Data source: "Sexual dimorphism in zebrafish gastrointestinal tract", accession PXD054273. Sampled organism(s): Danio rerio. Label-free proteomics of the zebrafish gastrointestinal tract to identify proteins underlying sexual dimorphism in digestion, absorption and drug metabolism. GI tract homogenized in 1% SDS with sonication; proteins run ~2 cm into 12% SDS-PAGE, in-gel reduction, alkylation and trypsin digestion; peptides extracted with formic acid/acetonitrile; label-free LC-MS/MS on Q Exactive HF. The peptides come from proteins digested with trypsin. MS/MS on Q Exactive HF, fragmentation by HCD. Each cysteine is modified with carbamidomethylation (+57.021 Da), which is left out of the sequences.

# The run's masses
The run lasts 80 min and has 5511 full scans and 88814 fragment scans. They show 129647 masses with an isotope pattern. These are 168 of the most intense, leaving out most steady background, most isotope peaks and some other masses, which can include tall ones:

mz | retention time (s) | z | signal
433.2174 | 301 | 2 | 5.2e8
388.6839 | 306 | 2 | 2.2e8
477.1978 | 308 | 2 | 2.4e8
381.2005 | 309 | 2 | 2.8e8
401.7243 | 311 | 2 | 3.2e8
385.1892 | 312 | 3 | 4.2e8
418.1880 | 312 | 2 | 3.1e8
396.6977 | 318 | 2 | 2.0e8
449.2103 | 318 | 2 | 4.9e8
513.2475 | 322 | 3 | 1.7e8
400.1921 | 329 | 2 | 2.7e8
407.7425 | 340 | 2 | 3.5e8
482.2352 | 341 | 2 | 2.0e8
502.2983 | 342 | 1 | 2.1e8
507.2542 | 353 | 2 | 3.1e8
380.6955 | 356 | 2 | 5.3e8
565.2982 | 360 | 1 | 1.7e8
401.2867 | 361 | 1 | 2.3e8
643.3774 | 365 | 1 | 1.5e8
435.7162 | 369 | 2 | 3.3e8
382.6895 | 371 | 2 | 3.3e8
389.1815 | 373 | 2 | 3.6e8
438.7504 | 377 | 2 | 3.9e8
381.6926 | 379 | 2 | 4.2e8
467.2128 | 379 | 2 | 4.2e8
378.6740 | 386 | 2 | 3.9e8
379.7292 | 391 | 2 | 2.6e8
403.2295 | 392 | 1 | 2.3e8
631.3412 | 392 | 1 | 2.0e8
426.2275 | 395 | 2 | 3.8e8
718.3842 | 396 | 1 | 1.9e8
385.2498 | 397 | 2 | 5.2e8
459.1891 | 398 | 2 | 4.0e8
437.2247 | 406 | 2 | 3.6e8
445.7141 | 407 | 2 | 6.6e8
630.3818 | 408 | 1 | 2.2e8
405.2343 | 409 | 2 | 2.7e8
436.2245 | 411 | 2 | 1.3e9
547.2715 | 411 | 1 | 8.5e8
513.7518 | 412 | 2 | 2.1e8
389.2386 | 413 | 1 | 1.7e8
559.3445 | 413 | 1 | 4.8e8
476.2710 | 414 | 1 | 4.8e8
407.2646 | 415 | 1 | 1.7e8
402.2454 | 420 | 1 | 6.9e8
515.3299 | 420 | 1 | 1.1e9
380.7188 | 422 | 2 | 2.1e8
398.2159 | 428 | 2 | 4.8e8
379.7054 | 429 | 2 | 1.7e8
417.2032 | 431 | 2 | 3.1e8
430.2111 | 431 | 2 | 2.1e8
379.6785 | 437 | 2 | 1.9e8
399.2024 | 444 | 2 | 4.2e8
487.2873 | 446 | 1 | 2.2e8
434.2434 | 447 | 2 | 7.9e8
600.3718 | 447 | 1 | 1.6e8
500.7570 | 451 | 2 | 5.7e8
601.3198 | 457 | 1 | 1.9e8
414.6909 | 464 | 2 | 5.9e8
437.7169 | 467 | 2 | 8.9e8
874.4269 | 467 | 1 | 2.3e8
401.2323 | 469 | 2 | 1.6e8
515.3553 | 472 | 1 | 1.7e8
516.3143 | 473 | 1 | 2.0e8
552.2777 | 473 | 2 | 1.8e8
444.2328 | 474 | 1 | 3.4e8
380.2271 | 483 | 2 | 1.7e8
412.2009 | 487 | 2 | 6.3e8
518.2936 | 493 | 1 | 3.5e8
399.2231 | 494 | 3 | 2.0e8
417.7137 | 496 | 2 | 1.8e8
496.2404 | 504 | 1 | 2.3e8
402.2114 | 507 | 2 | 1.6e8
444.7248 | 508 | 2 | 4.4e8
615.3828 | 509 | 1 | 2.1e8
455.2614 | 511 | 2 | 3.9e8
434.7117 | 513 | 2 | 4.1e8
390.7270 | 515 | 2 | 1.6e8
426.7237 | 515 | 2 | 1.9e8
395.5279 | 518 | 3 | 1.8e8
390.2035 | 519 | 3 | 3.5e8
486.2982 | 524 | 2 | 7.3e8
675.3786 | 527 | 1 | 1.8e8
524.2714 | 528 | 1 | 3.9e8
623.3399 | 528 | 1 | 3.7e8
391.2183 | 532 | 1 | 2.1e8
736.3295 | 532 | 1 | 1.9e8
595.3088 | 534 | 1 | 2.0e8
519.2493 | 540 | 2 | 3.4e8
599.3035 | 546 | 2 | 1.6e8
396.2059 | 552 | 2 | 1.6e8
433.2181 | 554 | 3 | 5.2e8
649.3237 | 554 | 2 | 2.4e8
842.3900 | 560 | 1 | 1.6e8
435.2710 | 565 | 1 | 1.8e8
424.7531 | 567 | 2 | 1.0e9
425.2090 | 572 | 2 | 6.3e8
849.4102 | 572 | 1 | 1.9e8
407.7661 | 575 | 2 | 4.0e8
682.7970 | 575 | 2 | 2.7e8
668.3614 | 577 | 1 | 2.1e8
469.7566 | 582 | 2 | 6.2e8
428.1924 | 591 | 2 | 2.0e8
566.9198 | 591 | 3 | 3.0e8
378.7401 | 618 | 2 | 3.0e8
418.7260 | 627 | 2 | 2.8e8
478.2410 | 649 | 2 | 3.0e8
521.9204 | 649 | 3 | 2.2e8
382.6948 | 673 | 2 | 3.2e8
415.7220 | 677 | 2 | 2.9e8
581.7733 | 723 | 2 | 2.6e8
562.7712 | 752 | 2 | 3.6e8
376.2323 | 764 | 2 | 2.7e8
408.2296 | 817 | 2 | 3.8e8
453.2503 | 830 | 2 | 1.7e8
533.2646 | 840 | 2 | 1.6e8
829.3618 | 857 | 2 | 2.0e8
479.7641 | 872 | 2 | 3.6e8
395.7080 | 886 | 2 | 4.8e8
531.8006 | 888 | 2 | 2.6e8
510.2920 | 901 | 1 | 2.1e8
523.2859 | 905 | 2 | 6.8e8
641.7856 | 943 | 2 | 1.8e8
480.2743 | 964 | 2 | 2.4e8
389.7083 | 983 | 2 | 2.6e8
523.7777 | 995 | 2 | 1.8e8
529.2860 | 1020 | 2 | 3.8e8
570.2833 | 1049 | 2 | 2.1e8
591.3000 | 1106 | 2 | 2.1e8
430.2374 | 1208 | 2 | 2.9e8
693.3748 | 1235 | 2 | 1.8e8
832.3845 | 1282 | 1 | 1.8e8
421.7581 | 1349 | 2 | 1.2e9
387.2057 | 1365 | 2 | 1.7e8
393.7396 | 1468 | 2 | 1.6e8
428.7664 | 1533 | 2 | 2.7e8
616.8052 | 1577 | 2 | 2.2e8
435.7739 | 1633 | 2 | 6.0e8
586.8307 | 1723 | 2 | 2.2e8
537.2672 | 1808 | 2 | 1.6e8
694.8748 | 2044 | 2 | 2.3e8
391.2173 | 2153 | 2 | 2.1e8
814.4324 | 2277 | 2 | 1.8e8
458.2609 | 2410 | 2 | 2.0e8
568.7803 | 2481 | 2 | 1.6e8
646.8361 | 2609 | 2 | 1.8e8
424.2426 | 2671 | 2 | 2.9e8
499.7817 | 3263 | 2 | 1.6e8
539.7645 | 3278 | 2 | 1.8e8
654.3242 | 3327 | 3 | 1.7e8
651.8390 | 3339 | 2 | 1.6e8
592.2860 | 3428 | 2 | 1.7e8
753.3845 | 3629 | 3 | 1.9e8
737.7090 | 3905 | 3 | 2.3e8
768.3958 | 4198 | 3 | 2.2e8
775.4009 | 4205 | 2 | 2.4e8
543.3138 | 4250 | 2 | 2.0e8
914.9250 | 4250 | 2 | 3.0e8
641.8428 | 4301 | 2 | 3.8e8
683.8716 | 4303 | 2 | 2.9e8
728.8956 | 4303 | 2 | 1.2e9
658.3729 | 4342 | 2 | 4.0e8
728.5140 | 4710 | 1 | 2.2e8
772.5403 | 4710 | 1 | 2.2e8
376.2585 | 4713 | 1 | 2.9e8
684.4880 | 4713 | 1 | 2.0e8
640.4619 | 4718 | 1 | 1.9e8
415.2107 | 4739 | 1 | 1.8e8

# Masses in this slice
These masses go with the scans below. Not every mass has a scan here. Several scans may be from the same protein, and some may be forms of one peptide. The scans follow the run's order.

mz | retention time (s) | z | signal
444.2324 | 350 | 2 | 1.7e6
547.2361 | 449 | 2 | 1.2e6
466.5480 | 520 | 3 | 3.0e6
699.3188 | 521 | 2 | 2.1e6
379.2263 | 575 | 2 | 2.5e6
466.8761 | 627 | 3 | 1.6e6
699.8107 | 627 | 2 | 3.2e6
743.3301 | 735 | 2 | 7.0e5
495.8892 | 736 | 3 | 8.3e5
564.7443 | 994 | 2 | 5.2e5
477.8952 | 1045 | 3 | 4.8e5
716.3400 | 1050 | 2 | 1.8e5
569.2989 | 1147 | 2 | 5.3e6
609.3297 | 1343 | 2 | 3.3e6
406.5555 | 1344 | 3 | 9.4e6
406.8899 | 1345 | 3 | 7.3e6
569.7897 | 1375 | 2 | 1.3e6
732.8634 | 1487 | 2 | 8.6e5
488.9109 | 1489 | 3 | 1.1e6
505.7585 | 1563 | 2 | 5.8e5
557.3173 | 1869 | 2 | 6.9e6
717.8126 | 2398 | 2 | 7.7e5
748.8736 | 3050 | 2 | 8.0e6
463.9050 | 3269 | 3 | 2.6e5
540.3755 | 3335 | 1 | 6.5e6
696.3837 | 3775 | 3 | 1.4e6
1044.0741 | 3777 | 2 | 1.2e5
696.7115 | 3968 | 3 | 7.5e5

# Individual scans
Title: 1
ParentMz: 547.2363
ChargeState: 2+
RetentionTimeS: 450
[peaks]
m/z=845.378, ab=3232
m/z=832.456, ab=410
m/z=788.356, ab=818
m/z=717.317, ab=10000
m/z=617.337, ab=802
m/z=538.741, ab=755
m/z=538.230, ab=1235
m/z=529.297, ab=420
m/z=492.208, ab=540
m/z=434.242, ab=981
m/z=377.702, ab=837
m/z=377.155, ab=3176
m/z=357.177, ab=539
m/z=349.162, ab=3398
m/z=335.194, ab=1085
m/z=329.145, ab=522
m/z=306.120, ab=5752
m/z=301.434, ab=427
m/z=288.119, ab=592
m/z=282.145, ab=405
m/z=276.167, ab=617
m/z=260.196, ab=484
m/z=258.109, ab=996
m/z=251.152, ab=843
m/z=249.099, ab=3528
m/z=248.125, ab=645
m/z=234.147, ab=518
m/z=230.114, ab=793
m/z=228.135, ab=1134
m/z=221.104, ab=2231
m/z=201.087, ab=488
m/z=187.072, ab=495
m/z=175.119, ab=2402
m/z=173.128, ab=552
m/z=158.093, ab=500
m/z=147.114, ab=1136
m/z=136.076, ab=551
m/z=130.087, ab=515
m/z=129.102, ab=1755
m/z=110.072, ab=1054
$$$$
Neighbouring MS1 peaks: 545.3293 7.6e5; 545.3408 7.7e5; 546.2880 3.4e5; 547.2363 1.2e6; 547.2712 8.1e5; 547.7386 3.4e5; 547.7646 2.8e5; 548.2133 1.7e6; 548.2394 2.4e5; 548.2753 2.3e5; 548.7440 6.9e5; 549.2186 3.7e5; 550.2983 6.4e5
Peptide call: (-17.03)-QHGAPQDSDR - firm
Identified fragments:
- y(1), 175.119
- y(4), 492.208
- y(6), 717.317
- y(7), 788.356
- y(8), 845.378
- b(2), 249.099
- b(3), 306.120
- b(4), 377.155
- y(1)-NH3, 158.093
- a(2), 221.104
- a(4), 349.162
- parent-H2O 2+, 538.230
- immonium H, 110.072

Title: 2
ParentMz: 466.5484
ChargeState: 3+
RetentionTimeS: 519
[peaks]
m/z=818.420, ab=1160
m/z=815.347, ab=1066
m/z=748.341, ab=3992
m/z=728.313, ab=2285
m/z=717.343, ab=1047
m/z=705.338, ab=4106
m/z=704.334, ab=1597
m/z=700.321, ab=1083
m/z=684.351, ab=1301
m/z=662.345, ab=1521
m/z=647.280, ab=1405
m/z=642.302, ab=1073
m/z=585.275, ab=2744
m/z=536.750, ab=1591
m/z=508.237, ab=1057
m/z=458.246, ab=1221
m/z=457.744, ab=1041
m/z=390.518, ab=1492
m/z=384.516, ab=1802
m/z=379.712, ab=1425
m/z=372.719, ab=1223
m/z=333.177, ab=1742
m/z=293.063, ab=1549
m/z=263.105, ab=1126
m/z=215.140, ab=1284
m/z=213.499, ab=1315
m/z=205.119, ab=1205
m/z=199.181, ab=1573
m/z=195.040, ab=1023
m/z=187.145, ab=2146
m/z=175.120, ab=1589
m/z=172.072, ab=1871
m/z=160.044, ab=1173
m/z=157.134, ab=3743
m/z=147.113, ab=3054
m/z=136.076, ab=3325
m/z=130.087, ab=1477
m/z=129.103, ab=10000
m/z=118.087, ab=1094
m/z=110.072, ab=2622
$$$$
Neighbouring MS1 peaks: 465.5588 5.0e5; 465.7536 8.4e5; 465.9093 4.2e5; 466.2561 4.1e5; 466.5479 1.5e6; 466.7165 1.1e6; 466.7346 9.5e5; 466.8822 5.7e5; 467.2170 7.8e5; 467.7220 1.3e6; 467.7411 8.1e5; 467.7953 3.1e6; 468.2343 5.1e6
Peptide call: NGGPGSEHTIDGEK - firm
Identified fragments:
- y(1), 147.113
- y(3), 333.177
- y(6), 662.345
- y(9) 2+, 508.237
- y(10) 2+, 536.750
- y(11) 2+, 585.275
- y(11) 3+, 390.518
- y(13) 2+, 642.302
- b(2), 172.072
- y(1)-H2O, 129.103
- y(1)-NH3, 130.087
- immonium H, 110.072

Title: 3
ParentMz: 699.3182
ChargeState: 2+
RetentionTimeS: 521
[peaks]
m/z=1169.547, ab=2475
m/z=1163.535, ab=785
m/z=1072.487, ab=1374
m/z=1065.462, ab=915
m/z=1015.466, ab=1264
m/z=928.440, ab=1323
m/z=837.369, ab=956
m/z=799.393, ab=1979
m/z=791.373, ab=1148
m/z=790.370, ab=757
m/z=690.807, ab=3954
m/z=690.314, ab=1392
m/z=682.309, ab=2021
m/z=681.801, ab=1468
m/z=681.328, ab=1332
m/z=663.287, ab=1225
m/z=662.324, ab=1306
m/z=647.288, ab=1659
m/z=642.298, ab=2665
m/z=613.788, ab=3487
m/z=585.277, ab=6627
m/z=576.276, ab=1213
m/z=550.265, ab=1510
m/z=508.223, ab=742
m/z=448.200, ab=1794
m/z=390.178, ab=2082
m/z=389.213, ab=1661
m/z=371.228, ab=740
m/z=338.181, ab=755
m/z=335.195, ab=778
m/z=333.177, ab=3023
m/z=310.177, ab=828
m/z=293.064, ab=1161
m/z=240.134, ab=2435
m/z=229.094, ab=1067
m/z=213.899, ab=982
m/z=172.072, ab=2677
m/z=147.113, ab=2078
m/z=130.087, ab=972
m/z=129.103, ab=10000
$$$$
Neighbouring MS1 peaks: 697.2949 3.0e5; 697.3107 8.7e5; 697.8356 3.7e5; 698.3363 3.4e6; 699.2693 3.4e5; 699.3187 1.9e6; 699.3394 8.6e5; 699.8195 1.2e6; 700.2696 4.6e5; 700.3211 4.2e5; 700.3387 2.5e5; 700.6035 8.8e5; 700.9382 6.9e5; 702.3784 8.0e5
Same neutral mass as scan 2, at another charge and at about the same time. Shared peaks include scan 2's b(2), y(1), y(3), y(11) 2+ and y(13) 2+.
Peptide call: NGGPGSEHTIDGEK - firm
Identified fragments:
- y(1), 147.113
- y(3), 333.177
- y(4), 448.200
- y(7), 799.393
- y(8), 928.440
- y(9), 1015.466
- y(10), 1072.487
- y(11), 1169.547
- y(11) 2+, 585.277
- y(12) 2+, 613.788
- y(13) 2+, 642.298
- b(2), 172.072
- b(3), 229.094
- b(11), 1065.462
- y(1)-H2O, 129.103
- y(1)-NH3, 130.087
- y(11)-H2O 2+, 576.276
- parent-H2O 2+, 690.314
- parent-NH3 2+, 690.807

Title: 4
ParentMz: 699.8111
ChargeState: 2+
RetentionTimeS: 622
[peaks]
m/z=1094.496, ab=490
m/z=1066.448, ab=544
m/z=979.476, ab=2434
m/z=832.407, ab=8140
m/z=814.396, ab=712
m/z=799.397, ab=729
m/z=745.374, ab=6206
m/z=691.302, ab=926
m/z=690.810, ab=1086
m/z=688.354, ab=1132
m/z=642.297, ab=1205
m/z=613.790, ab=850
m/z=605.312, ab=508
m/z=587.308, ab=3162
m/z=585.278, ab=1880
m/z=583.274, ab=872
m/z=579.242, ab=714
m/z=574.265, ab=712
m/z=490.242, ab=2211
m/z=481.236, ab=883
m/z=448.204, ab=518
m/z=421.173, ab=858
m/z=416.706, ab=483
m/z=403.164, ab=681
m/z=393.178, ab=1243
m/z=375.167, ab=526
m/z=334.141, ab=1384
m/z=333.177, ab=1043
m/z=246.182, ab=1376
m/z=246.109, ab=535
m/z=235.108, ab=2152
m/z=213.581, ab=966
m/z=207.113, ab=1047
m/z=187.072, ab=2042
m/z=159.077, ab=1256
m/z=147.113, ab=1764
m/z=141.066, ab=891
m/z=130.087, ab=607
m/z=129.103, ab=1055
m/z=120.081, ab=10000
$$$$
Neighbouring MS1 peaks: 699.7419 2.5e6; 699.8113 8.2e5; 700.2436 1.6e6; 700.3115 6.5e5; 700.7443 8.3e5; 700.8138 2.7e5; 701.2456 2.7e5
Relative to scan 2, this peptide measures about 0.98 Da heavier. Shared peaks include that scan's y(1), y(3), y(11) 2+ and y(13) 2+.
Peptide call: N(+0.98)GGPGSEHTIDGEK - firm
Identified fragments:
- y(1), 147.113
- y(3), 333.177
- y(4), 448.204
- y(7), 799.397
- y(11) 2+, 585.278
- y(12) 2+, 613.790
- y(13) 2+, 642.297
- b(11), 1066.448
- y(1)-H2O, 129.103
- y(1)-NH3, 130.087
- parent-H2O 2+, 690.810
- parent-NH3 2+, 691.302

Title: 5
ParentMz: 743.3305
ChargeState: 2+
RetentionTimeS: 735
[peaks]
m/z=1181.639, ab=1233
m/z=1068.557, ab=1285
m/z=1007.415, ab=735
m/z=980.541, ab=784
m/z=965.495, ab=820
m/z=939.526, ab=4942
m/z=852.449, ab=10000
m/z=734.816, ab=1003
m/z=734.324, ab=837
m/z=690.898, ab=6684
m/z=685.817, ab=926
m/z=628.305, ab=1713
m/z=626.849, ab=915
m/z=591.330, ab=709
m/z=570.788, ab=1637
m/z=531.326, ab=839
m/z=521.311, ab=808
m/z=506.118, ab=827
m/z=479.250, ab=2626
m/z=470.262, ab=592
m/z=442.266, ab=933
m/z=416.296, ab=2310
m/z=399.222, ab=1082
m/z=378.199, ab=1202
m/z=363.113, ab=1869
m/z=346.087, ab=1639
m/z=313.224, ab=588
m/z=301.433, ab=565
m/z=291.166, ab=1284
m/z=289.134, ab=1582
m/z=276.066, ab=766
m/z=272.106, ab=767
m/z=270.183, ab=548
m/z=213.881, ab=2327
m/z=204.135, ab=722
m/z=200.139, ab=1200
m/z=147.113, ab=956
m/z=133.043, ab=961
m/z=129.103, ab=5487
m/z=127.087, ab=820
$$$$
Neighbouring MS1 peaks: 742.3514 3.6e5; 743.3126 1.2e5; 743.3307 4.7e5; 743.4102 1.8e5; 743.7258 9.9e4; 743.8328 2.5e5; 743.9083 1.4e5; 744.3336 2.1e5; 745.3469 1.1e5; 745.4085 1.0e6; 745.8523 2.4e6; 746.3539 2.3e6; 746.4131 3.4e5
Peptide call: DDDCKPYITSSGK - firm
Identified fragments:
- y(1), 147.113
- y(2), 204.135
- y(3), 291.166
- y(4), 378.199
- y(5), 479.250
- y(8), 852.449
- y(9), 980.541
- y(10) 2+, 570.788
- y(11) 2+, 628.305
- y(12) 2+, 685.817
- b(3), 346.087
- b(4), 506.118
- b(8), 1007.415
- y(1)-H2O, 129.103
- parent-H2O 2+, 734.324
- parent-NH3 2+, 734.816
- immonium C(cam), 133.043

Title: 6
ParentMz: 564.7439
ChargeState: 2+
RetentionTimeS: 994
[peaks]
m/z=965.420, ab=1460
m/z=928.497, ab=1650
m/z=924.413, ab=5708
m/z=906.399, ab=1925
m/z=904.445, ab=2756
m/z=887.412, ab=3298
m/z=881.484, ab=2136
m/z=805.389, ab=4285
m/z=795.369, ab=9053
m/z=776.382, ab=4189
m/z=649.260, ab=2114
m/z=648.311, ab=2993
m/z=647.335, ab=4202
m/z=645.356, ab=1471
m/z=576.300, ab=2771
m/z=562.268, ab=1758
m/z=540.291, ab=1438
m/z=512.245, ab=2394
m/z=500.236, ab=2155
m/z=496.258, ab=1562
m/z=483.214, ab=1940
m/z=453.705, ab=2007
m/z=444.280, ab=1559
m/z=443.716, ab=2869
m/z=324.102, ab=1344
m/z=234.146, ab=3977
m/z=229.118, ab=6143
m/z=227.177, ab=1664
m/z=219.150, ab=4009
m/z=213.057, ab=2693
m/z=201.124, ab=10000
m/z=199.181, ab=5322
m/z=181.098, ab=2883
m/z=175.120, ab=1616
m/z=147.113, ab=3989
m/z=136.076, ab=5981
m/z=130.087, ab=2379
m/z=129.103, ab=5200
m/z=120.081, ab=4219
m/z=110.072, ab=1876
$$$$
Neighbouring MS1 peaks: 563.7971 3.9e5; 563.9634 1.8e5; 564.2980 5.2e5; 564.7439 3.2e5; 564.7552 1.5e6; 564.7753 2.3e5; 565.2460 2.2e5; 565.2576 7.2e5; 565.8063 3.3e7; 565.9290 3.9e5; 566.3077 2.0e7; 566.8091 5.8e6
Peptide call: YCCSNPLSK - firm
Identified fragments:
- y(1), 147.113
- y(2), 234.146
- y(4), 444.280
- y(6), 645.356
- y(7), 805.389
- y(8), 965.420
- y(8) 2+, 483.214
- b(2), 324.102
- y(1)-H2O, 129.103
- y(1)-NH3, 130.087
- immonium Y, 136.076

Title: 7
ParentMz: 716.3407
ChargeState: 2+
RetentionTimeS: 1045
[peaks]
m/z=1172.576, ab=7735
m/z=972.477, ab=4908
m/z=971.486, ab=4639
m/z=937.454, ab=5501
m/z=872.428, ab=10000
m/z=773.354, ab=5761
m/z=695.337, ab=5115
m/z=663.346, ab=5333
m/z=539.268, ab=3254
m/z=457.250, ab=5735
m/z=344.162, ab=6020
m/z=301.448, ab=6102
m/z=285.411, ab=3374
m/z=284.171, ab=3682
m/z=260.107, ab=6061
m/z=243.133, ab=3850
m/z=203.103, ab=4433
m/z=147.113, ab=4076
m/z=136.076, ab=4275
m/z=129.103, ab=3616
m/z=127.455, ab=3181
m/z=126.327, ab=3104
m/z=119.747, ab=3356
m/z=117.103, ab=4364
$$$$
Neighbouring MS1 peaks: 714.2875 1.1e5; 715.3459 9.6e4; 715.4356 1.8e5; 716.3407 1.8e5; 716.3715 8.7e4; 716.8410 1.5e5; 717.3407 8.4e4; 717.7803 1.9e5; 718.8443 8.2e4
Peptide call: VCNSVVDTCLHK - firm
Identified fragments:
- y(1), 147.113
- y(2), 284.171
- y(6), 773.354
- y(7), 872.428
- y(8), 971.486
- y(10), 1172.576
- b(2), 260.107
- y(1)-H2O, 129.103

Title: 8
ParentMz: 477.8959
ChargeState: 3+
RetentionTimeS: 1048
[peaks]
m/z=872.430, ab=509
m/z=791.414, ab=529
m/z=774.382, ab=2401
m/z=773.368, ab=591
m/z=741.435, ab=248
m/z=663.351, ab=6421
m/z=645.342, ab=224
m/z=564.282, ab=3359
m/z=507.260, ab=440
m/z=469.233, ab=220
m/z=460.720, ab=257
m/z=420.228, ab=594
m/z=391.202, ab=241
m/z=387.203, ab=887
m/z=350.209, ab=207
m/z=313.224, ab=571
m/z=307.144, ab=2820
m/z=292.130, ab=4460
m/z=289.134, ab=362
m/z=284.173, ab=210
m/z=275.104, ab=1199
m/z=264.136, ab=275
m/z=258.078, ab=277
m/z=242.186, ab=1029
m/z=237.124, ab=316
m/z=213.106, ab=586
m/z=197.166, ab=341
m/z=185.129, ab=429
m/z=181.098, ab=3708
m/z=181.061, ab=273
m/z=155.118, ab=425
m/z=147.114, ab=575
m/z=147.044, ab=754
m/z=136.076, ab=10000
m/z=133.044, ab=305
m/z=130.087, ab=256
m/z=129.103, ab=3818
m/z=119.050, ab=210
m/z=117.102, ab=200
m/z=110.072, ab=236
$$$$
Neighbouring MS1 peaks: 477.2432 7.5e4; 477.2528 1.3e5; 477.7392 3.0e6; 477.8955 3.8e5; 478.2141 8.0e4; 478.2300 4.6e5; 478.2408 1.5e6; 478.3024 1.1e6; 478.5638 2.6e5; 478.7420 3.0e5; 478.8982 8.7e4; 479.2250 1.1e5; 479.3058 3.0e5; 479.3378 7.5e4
The same neutral mass as scan 7, in a different charge state and at about the same time. The peaks in common include scan 7's y(1), y(2), y(6) and y(7).
Peptide call: VCNSVVDTCLHK - good
Identified fragments:
- y(1), 147.114
- y(2), 284.173
- y(6), 773.368
- y(7), 872.430
- y(1)-H2O, 129.103
- y(1)-NH3, 130.087
- immonium H, 110.072
- immonium C(cam), 133.044

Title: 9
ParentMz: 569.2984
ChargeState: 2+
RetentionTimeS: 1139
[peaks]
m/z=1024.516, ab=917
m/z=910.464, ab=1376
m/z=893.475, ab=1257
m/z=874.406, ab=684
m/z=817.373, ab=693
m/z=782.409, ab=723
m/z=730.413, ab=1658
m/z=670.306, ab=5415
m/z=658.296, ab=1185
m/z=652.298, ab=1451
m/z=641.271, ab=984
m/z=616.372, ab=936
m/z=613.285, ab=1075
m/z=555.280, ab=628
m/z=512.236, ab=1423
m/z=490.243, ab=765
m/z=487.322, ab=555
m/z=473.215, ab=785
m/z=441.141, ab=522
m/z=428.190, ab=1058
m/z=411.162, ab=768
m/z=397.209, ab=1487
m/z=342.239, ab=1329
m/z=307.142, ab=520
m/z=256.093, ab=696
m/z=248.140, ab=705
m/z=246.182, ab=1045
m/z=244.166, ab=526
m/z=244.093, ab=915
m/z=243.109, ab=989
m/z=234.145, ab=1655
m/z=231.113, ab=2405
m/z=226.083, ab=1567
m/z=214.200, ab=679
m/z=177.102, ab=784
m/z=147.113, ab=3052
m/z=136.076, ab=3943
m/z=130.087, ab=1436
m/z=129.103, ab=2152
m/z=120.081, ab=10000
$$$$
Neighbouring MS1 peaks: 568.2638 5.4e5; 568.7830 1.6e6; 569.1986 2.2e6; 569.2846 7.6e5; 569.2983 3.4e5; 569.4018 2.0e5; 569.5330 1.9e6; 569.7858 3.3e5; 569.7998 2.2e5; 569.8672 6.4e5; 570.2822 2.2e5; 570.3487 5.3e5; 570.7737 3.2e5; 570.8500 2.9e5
Peptide call: INGANLGSTYK - firm
Identified fragments:
- y(1), 147.113
- y(5), 555.280
- y(7), 782.409
- y(9), 910.464
- y(10), 1024.516
- y(1)-H2O, 129.103
- y(1)-NH3, 130.087
- immonium Y, 136.076

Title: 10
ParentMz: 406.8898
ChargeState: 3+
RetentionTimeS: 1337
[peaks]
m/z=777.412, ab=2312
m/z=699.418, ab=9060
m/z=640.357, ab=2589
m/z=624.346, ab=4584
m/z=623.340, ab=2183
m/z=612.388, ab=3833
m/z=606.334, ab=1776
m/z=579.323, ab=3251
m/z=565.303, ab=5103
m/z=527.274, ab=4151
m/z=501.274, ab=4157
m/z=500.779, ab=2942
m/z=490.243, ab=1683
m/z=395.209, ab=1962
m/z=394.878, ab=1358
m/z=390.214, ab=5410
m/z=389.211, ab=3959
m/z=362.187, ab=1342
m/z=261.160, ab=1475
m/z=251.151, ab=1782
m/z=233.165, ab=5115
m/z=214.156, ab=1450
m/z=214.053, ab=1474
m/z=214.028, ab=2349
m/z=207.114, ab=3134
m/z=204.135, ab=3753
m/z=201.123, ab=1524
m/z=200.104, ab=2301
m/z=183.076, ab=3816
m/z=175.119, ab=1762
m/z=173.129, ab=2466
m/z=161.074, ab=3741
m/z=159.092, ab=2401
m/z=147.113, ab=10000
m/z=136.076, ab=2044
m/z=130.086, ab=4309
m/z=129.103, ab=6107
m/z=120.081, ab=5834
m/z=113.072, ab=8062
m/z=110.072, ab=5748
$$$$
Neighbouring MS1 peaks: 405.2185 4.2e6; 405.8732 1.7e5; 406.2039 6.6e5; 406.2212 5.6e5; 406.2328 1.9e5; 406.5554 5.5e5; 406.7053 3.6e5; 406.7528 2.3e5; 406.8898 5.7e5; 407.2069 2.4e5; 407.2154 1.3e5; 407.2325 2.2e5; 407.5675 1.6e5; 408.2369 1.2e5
Peptide call: AQQLHLHWGK via the M+1 peak - firm
Identified fragments:
- y(1), 147.113
- y(2), 204.135
- y(3), 390.214
- y(4), 527.274
- y(5), 640.357
- y(6), 777.412
- y(6) 2+, 389.211
- b(2), 200.104
- y(1)-H2O, 129.103
- y(1)-NH3, 130.086
- y(8)-NH3 2+, 501.274
- y(9)-NH3 2+, 565.303
- b(2)-NH3, 183.076
- int(LH), 251.151
- immonium H, 110.072
- immonium W, 159.092

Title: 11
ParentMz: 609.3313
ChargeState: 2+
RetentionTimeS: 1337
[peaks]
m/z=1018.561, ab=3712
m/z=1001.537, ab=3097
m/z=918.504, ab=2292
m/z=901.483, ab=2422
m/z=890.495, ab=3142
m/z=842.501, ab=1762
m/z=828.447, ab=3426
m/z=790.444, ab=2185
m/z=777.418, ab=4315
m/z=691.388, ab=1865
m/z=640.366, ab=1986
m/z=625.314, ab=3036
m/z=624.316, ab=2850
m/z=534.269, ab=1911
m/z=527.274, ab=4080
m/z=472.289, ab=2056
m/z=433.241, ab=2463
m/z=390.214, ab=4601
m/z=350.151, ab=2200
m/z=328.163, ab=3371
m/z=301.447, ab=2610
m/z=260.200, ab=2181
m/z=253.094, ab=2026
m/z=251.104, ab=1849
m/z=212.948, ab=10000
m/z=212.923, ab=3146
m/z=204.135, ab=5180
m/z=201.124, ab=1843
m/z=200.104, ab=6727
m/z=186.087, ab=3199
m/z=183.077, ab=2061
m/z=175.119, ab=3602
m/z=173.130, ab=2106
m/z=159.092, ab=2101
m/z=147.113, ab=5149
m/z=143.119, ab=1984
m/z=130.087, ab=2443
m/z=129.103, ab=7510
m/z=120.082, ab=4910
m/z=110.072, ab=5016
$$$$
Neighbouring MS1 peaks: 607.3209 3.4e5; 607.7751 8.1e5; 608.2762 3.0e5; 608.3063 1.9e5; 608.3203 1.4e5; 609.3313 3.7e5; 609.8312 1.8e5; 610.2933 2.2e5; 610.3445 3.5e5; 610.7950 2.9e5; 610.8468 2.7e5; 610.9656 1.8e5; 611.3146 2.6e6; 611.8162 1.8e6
Peptide call: AQQLHLHWGK - firm
Identified fragments:
- y(1), 147.113
- y(2), 204.135
- y(3), 390.214
- y(4), 527.274
- y(6), 777.418
- y(7), 890.495
- y(8), 1018.561
- b(2), 200.104
- b(3), 328.163
- b(6), 691.388
- b(7), 828.447
- y(1)-H2O, 129.103
- y(1)-NH3, 130.087
- y(8)-NH3, 1001.537
- b(2)-NH3, 183.077
- immonium H, 110.072
- immonium W, 159.092

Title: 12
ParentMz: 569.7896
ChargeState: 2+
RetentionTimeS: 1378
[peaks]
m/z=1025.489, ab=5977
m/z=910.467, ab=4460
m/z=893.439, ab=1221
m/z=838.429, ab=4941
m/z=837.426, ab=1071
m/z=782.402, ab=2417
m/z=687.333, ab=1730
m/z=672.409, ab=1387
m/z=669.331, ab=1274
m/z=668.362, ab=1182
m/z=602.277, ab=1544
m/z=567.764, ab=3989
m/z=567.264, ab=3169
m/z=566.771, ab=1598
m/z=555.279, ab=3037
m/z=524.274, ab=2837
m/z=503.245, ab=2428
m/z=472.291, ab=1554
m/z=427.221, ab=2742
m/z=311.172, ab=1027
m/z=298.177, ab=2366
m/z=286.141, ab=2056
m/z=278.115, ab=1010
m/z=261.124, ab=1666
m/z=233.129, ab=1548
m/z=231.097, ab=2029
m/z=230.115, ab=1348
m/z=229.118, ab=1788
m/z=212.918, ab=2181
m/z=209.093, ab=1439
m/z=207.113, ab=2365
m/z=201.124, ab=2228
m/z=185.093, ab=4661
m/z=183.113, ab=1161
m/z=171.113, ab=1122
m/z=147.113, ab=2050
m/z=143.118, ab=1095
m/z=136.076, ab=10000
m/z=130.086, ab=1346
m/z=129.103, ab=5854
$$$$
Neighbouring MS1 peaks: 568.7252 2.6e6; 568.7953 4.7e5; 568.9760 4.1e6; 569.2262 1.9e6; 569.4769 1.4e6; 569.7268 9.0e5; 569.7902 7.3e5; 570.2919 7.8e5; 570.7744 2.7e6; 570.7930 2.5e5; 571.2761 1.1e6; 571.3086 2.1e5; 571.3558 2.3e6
Relative to scan 9, the neutral mass is about 0.98 Da heavier. The peaks in common include scan 9's y(1), y(5), y(7) and y(9). Moved by the same mass: that scan's y(10) to 1025.489.
Peptide call: IN(+0.98)GANLGSTYK - firm
Identified fragments:
- y(1), 147.113
- y(5), 555.279
- y(6), 668.362
- y(7), 782.402
- y(8) 2+, 427.221
- y(9), 910.467
- y(10), 1025.489
- b(2), 229.118
- b(3), 286.141
- y(1)-H2O, 129.103
- y(1)-NH3, 130.086
- y(9)-NH3, 893.439
- a(2), 201.124
- int(LG-CO), 143.118
- int(LG), 171.113
- immonium Y, 136.076

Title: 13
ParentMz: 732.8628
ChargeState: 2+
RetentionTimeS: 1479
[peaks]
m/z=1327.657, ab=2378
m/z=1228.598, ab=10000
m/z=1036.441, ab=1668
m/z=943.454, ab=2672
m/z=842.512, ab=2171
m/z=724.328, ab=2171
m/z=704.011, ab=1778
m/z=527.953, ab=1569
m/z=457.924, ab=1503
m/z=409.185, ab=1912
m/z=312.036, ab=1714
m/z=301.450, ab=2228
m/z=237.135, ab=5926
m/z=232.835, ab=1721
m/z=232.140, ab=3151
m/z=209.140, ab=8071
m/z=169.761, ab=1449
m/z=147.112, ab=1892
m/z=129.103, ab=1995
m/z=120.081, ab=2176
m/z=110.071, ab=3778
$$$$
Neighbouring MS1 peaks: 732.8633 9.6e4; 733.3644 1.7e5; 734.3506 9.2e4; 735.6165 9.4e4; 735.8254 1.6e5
Peptide call: HVGDLGNISAGPDGR - good
Identified fragments:
- y(2), 232.140
- y(10), 943.454
- y(13), 1228.598
- y(14), 1327.657
- b(2), 237.135
- b(4), 409.185
- a(2), 209.140
- immonium H, 110.071

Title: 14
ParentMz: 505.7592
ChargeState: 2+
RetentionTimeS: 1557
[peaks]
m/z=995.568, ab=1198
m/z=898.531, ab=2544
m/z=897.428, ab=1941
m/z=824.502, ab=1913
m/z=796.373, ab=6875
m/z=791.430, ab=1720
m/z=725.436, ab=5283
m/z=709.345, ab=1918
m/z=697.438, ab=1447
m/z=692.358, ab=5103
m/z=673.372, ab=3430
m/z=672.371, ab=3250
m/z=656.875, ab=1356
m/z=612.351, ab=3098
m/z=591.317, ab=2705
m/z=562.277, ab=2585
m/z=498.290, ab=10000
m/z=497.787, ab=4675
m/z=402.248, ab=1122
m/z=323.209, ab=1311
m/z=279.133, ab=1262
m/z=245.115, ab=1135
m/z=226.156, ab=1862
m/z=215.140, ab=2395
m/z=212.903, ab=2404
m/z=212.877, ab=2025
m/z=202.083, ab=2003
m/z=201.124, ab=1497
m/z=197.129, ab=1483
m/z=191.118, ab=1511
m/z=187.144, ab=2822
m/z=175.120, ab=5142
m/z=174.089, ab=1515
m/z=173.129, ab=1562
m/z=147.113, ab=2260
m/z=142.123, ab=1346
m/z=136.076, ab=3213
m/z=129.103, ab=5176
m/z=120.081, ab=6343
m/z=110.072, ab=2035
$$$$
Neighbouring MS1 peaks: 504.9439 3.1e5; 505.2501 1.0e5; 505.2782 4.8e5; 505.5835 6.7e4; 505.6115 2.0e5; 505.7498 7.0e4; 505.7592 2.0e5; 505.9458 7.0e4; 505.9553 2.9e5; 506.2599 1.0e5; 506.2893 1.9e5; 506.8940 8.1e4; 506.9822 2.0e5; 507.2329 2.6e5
Peptide call: LTSFCVQR - firm
Identified fragments:
- y(1), 175.120
- y(3), 402.248
- y(4), 562.277
- y(5), 709.345
- y(6), 796.373
- y(7), 897.428
- b(2), 215.140
- b(2)-H2O, 197.129
- a(2), 187.144
- immonium F, 120.081

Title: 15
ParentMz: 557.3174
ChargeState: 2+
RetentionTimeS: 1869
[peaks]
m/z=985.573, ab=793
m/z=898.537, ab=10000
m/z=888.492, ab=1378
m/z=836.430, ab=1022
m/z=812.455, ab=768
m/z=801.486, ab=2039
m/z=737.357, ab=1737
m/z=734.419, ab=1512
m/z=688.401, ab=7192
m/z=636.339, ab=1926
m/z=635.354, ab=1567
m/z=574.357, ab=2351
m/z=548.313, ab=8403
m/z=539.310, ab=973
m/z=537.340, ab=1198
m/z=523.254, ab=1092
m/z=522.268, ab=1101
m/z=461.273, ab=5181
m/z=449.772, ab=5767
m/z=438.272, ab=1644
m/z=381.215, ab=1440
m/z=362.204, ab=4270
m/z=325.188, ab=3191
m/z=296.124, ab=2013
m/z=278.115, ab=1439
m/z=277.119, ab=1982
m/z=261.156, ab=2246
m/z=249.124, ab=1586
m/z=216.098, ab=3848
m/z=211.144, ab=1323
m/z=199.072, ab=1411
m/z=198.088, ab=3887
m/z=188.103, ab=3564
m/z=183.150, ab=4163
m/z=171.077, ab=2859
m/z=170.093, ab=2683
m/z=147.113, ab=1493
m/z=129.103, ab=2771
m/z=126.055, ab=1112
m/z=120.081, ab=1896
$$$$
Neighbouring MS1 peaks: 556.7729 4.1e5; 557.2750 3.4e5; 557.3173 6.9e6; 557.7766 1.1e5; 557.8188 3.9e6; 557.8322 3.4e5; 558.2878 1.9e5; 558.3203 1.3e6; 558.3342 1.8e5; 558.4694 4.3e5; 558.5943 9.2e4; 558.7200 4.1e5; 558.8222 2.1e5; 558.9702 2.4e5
Peptide call: QSPINIVTNK - firm
Identified fragments:
- y(1), 147.113
- y(2), 261.156
- y(3), 362.204
- y(4), 461.273
- y(5), 574.357
- y(6), 688.401
- y(7), 801.486
- y(8), 898.537
- y(8) 2+, 449.772
- y(9), 985.573
- b(2), 216.098
- y(1)-H2O, 129.103
- b(2)-H2O, 198.088
- b(2)-NH3, 199.072
- b(3)-NH3, 296.124
- b(5)-H2O, 522.268
- b(5)-NH3, 523.254
- b(6)-H2O, 635.354
- b(6)-NH3, 636.339
- b(7)-H2O, 734.419
- a(2), 188.103
- parent-H2O 2+, 548.313
- int(PI-CO), 183.150
- int(PI), 211.144
- int(PIN), 325.188
- int(PINI), 438.272
- int(PINIV), 537.340

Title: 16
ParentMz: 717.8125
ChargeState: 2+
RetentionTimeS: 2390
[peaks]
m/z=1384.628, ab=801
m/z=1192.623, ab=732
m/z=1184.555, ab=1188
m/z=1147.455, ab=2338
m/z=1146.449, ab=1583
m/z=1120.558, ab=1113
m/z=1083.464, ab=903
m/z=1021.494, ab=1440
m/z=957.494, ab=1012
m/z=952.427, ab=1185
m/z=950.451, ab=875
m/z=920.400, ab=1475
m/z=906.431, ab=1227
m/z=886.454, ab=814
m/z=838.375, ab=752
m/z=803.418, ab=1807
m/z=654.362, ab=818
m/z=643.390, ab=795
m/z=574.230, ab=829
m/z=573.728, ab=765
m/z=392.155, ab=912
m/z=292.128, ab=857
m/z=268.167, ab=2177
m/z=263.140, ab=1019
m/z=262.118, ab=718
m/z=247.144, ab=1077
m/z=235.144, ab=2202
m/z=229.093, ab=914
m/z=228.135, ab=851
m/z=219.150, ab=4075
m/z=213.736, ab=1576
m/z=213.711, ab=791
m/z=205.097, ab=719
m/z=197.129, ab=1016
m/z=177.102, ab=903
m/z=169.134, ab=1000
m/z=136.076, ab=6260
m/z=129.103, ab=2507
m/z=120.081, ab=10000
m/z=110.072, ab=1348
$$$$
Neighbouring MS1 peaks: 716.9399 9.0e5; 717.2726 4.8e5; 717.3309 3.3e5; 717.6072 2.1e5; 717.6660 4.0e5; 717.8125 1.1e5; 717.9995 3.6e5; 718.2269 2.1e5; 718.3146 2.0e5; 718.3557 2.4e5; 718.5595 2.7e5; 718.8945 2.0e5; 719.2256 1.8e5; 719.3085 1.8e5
Peptide call: GFFYEESENANK - fair
Identified fragments:
- y(8), 920.400
- y(9), 1083.464
- b(2), 205.097
- y(1)-H2O, 129.103
- a(2), 177.102
- immonium F, 120.081
- immonium Y, 136.076

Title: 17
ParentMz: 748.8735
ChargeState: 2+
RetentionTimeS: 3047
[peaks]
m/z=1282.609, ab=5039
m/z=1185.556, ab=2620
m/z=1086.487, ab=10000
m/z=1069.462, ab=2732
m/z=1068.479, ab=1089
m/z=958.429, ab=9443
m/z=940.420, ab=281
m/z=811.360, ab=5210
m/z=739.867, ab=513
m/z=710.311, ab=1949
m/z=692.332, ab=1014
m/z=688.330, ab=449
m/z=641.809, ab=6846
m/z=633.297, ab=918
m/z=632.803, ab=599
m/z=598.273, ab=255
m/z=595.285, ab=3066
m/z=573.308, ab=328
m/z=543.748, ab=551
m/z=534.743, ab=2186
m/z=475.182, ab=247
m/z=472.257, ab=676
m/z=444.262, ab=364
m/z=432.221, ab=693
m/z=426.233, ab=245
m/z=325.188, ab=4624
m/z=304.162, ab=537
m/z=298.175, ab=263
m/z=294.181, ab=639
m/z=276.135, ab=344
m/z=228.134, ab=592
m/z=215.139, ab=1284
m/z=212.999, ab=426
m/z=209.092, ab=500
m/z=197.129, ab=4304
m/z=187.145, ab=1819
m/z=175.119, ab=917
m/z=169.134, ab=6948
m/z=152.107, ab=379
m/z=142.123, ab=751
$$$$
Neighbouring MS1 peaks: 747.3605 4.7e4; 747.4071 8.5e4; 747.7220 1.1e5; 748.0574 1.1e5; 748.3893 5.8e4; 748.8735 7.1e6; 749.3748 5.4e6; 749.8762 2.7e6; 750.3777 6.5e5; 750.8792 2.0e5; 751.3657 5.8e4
Peptide call: LTPVQFTDYQER - firm
Identified fragments:
- y(1), 175.119
- y(2), 304.162
- y(3), 432.221
- y(4), 595.285
- y(5), 710.311
- y(6), 811.360
- y(7), 958.429
- y(8), 1086.487
- y(8) 2+, 543.748
- y(9), 1185.556
- y(10), 1282.609
- y(10) 2+, 641.809
- y(11) 2+, 692.332
- b(2), 215.139
- y(7)-H2O, 940.420
- y(8)-H2O, 1068.479
- y(8)-NH3, 1069.462
- y(8)-H2O 2+, 534.743
- y(10)-H2O 2+, 632.803
- y(10)-NH3 2+, 633.297
- b(2)-H2O, 197.129
- b(3)-H2O, 294.181
- a(2), 187.145
- parent-H2O 2+, 739.867
- int(VQ), 228.134
- int(QF), 276.135
- int(TPV), 298.175
- int(PVQ), 325.188
- int(TPVQ), 426.233
- int(PVQF), 472.257
- int(PVQFT), 573.308
- int(PVQFTD), 688.330

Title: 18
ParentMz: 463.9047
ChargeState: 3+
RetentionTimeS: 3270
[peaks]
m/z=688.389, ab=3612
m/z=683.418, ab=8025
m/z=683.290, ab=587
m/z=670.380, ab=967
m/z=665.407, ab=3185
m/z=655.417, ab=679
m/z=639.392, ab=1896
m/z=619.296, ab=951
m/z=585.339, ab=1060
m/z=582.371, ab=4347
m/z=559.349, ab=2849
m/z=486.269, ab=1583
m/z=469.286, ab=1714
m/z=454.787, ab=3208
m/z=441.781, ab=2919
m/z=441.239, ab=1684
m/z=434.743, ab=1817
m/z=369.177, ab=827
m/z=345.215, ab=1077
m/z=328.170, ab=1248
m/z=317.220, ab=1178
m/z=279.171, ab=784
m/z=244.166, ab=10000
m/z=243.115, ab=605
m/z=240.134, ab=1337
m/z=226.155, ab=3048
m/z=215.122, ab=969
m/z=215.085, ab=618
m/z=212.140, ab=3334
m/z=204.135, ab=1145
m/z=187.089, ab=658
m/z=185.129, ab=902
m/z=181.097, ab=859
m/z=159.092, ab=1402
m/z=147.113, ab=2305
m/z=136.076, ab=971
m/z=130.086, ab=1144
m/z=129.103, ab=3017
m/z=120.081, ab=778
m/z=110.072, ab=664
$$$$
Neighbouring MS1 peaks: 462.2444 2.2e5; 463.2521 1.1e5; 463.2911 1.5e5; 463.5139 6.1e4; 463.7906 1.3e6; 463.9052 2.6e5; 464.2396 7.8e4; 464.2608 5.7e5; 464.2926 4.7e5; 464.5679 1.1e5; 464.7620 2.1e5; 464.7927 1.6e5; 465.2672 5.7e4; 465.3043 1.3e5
Peptide call: SRLEVWDDLEK - fair
Identified fragments:
- y(1), 147.113
- y(5), 619.296
- b(4), 486.269
- b(5), 585.339
- y(1)-H2O, 129.103
- y(1)-NH3, 130.086
- immonium W, 159.092

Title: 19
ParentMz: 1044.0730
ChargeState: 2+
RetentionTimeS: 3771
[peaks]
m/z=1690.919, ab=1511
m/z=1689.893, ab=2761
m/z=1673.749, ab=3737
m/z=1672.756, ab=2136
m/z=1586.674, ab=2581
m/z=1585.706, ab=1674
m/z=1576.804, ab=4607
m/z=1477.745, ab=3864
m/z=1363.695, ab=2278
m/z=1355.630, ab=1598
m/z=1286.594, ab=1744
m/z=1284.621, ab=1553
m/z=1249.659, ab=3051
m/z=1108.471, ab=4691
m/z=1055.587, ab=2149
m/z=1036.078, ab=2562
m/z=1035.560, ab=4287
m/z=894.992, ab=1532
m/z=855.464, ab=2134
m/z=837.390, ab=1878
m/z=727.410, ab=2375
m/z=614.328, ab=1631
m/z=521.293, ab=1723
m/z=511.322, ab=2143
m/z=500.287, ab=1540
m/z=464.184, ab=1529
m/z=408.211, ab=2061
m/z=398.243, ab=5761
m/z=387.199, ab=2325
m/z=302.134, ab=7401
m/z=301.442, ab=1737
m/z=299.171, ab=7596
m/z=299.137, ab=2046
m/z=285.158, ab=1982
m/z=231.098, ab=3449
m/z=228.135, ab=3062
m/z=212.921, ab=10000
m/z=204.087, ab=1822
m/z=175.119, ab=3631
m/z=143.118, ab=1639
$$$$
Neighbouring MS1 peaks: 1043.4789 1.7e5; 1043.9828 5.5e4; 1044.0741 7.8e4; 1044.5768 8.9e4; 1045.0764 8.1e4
Peptide call: LNAVIVNNGHTVQINLPDR - firm
Identified fragments:
- y(1), 175.119
- y(3), 387.199
- y(4), 500.287
- y(5), 614.328
- y(6), 727.410
- y(7), 855.464
- y(9), 1055.587
- y(11), 1249.659
- y(12), 1363.695
- y(13), 1477.745
- y(14), 1576.804
- y(15), 1689.893
- y(16) 2+, 894.992
- b(2), 228.135
- b(3), 299.171
- b(4), 398.243
- b(5), 511.322
- parent-NH3 2+, 1035.560

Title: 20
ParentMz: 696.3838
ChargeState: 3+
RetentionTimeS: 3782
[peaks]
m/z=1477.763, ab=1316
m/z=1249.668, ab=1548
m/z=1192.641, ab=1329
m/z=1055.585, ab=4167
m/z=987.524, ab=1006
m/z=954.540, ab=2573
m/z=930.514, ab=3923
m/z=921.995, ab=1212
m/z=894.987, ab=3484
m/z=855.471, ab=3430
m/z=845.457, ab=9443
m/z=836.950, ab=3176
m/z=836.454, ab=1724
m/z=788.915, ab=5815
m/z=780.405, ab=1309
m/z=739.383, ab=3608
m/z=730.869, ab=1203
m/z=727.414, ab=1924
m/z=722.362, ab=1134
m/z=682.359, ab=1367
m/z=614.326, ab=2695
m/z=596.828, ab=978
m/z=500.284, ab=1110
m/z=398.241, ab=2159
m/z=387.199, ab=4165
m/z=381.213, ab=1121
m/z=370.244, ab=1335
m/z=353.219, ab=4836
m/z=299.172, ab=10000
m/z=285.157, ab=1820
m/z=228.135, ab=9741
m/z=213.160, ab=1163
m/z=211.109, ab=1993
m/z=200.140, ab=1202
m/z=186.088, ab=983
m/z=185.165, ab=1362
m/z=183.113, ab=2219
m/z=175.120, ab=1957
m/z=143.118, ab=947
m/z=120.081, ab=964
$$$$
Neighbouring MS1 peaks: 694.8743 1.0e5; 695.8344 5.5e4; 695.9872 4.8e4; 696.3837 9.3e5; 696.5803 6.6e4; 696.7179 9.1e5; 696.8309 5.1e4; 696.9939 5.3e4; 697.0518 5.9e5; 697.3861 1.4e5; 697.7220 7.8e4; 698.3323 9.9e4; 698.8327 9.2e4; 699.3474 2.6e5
The same neutral mass as scan 19, at another charge and at about the same time. The peaks in common include that scan's y(4), y(5), y(6), y(7), y(9), y(11), y(13) and y(16) 2+.
Peptide call: LNAVIVNNGHTVQINLPDR - firm
Identified fragments:
- y(1), 175.120
- y(3), 387.199
- y(4), 500.284
- y(5), 614.326
- y(6), 727.414
- y(7), 855.471
- y(8), 954.540
- y(9), 1055.585
- y(10), 1192.641
- y(10) 2+, 596.828
- y(11), 1249.668
- y(12) 2+, 682.359
- y(13), 1477.763
- y(13) 2+, 739.383
- y(14) 2+, 788.915
- y(15) 2+, 845.457
- y(16) 2+, 894.987
- y(17) 2+, 930.514
- y(18) 2+, 987.524
- b(2), 228.135
- b(3), 299.172
- b(4), 398.241
- y(13)-NH3 2+, 730.869
- y(14)-NH3 2+, 780.405
- y(15)-H2O 2+, 836.454
- y(15)-NH3 2+, 836.950
- y(17)-NH3 2+, 921.995
- b(2)-NH3, 211.109
- b(4)-NH3, 381.213
- a(2), 200.140
- a(4), 370.244
- int(VI-CO), 185.165
- int(NA), 186.088
- int(VI), 213.160
- int(NAV), 285.157

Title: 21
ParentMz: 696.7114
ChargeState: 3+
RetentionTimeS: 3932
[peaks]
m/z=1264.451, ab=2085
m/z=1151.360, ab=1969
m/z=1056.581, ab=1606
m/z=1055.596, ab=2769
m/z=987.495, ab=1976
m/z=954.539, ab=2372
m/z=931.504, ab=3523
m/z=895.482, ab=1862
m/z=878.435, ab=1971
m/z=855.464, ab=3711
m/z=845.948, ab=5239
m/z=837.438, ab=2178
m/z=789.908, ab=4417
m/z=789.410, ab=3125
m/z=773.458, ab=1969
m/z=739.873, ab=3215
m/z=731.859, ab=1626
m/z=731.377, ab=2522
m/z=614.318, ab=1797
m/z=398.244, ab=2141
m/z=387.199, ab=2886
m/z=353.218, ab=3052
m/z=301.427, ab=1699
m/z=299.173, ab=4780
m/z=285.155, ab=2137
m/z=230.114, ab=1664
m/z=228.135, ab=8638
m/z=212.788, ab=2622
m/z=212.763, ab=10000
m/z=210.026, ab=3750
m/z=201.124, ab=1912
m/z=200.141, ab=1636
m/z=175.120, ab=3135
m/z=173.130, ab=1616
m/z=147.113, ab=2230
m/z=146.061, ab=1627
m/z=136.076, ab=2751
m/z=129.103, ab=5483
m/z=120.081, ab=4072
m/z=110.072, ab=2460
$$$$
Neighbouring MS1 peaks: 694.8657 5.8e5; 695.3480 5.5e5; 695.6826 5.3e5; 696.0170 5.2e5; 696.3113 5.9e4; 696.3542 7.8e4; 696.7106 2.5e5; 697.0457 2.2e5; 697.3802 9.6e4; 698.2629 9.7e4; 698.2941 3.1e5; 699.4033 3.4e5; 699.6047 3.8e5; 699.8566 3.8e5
Relative to scan 19, the neutral mass is about 0.98 Da heavier. Shared peaks include scan 19's b(2), b(3), b(4), y(1), y(3), y(5), y(7) and y(9). Moved by the same mass, divided by the ion's charge: scan 19's y(16) 2+ to 895.482.
Peptide call: LNAVIVNN(+0.98)GHTVQINLPDR - fair; alternatively LNAVIVN(+0.98)NGHTVQINLPDR - speculative
Identified fragments under the best match:
- y(1), 175.120
- y(3), 387.199
- y(5), 614.318
- y(7), 855.464
- y(8), 954.539
- y(9), 1055.596
- y(13) 2+, 739.873
- y(14) 2+, 789.410
- y(15) 2+, 845.948
- y(16) 2+, 895.482
- b(2), 228.135
- b(3), 299.173
- b(4), 398.244
- y(15)-NH3 2+, 837.438
- a(2), 200.141
- int(TV-CO), 173.130
- int(TV), 201.124
- int(NAV), 285.155
- immonium H, 110.072
- y(14) 2+ isotope, 789.908

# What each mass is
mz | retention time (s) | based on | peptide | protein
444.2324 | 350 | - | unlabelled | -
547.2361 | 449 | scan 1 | (-17.03)-QHGAPQDSDR | ccs
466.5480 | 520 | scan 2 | NGGPGSEHTIDGEK | ca4b
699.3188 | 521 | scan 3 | NGGPGSEHTIDGEK | ca4b
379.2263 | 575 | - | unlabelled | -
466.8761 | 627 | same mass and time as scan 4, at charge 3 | N(+0.98)GGPGSEHTIDGEK | ca4b
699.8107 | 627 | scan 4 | N(+0.98)GGPGSEHTIDGEK | ca4b
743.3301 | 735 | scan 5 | DDDCKPYITSSGK | shisa10.1
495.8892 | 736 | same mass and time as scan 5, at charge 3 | DDDCKPYITSSGK | shisa10.1
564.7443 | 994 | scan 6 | YCCSNPLSK | shisa10.1
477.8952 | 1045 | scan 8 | VCNSVVDTCLHK | ppm1bb
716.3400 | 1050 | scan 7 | VCNSVVDTCLHK | ppm1bb
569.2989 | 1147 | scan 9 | INGANLGSTYK | ca4b
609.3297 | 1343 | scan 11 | AQQLHLHWGK | ca4b
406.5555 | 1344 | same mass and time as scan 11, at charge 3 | AQQLHLHWGK | ca4b
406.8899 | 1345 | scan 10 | AQQLHLHWGK via the M+1 peak | ca4b
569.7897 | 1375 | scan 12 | IN(+0.98)GANLGSTYK | ca4b
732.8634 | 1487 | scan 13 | HVGDLGNISAGPDGR | ccs
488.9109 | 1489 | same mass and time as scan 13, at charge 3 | HVGDLGNISAGPDGR | ccs
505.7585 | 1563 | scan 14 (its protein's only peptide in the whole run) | LTSFCVQR | hsd20b2 (rests on one peptide)
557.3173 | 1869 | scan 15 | QSPINIVTNK | ca4b
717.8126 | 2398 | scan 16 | GFFYEESENANK (uncertain) | ca4b, if the peptide is right
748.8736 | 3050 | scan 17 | LTPVQFTDYQER | ca4b
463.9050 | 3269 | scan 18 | SRLEVWDDLEK (uncertain) | ppm1bb, if the peptide is right
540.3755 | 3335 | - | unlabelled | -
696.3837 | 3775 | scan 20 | LNAVIVNNGHTVQINLPDR | ca4b
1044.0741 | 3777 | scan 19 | LNAVIVNNGHTVQINLPDR | ca4b
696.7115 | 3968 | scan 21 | LNAVIVNN(+0.98)GHTVQINLPDR (site uncertain) | ca4b

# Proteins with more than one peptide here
- Scans 1 and 13: 2 peptides of Copper chaperone for superoxide dismutase isoform X1 (ccs, A0AC58FYM8). These scans cover residues 171-195 of its 290 residues.
- Scans 2, 3, 4, 9, 10, 11, 12, 15, 17, 19, 20 and 21: 6 peptides of Carbonic anhydrase (ca4b, Q6DBS1). These scans cover residues 62-71, 78-108 and 111-145 of its 314 residues. Scan 16 may belong here too.
- Scans 5 and 6: 2 peptides of Protein shisa-5 (shisa10.1, Q1LXB2). These scans cover residues 22-34 and 55-63 of its 261 residues.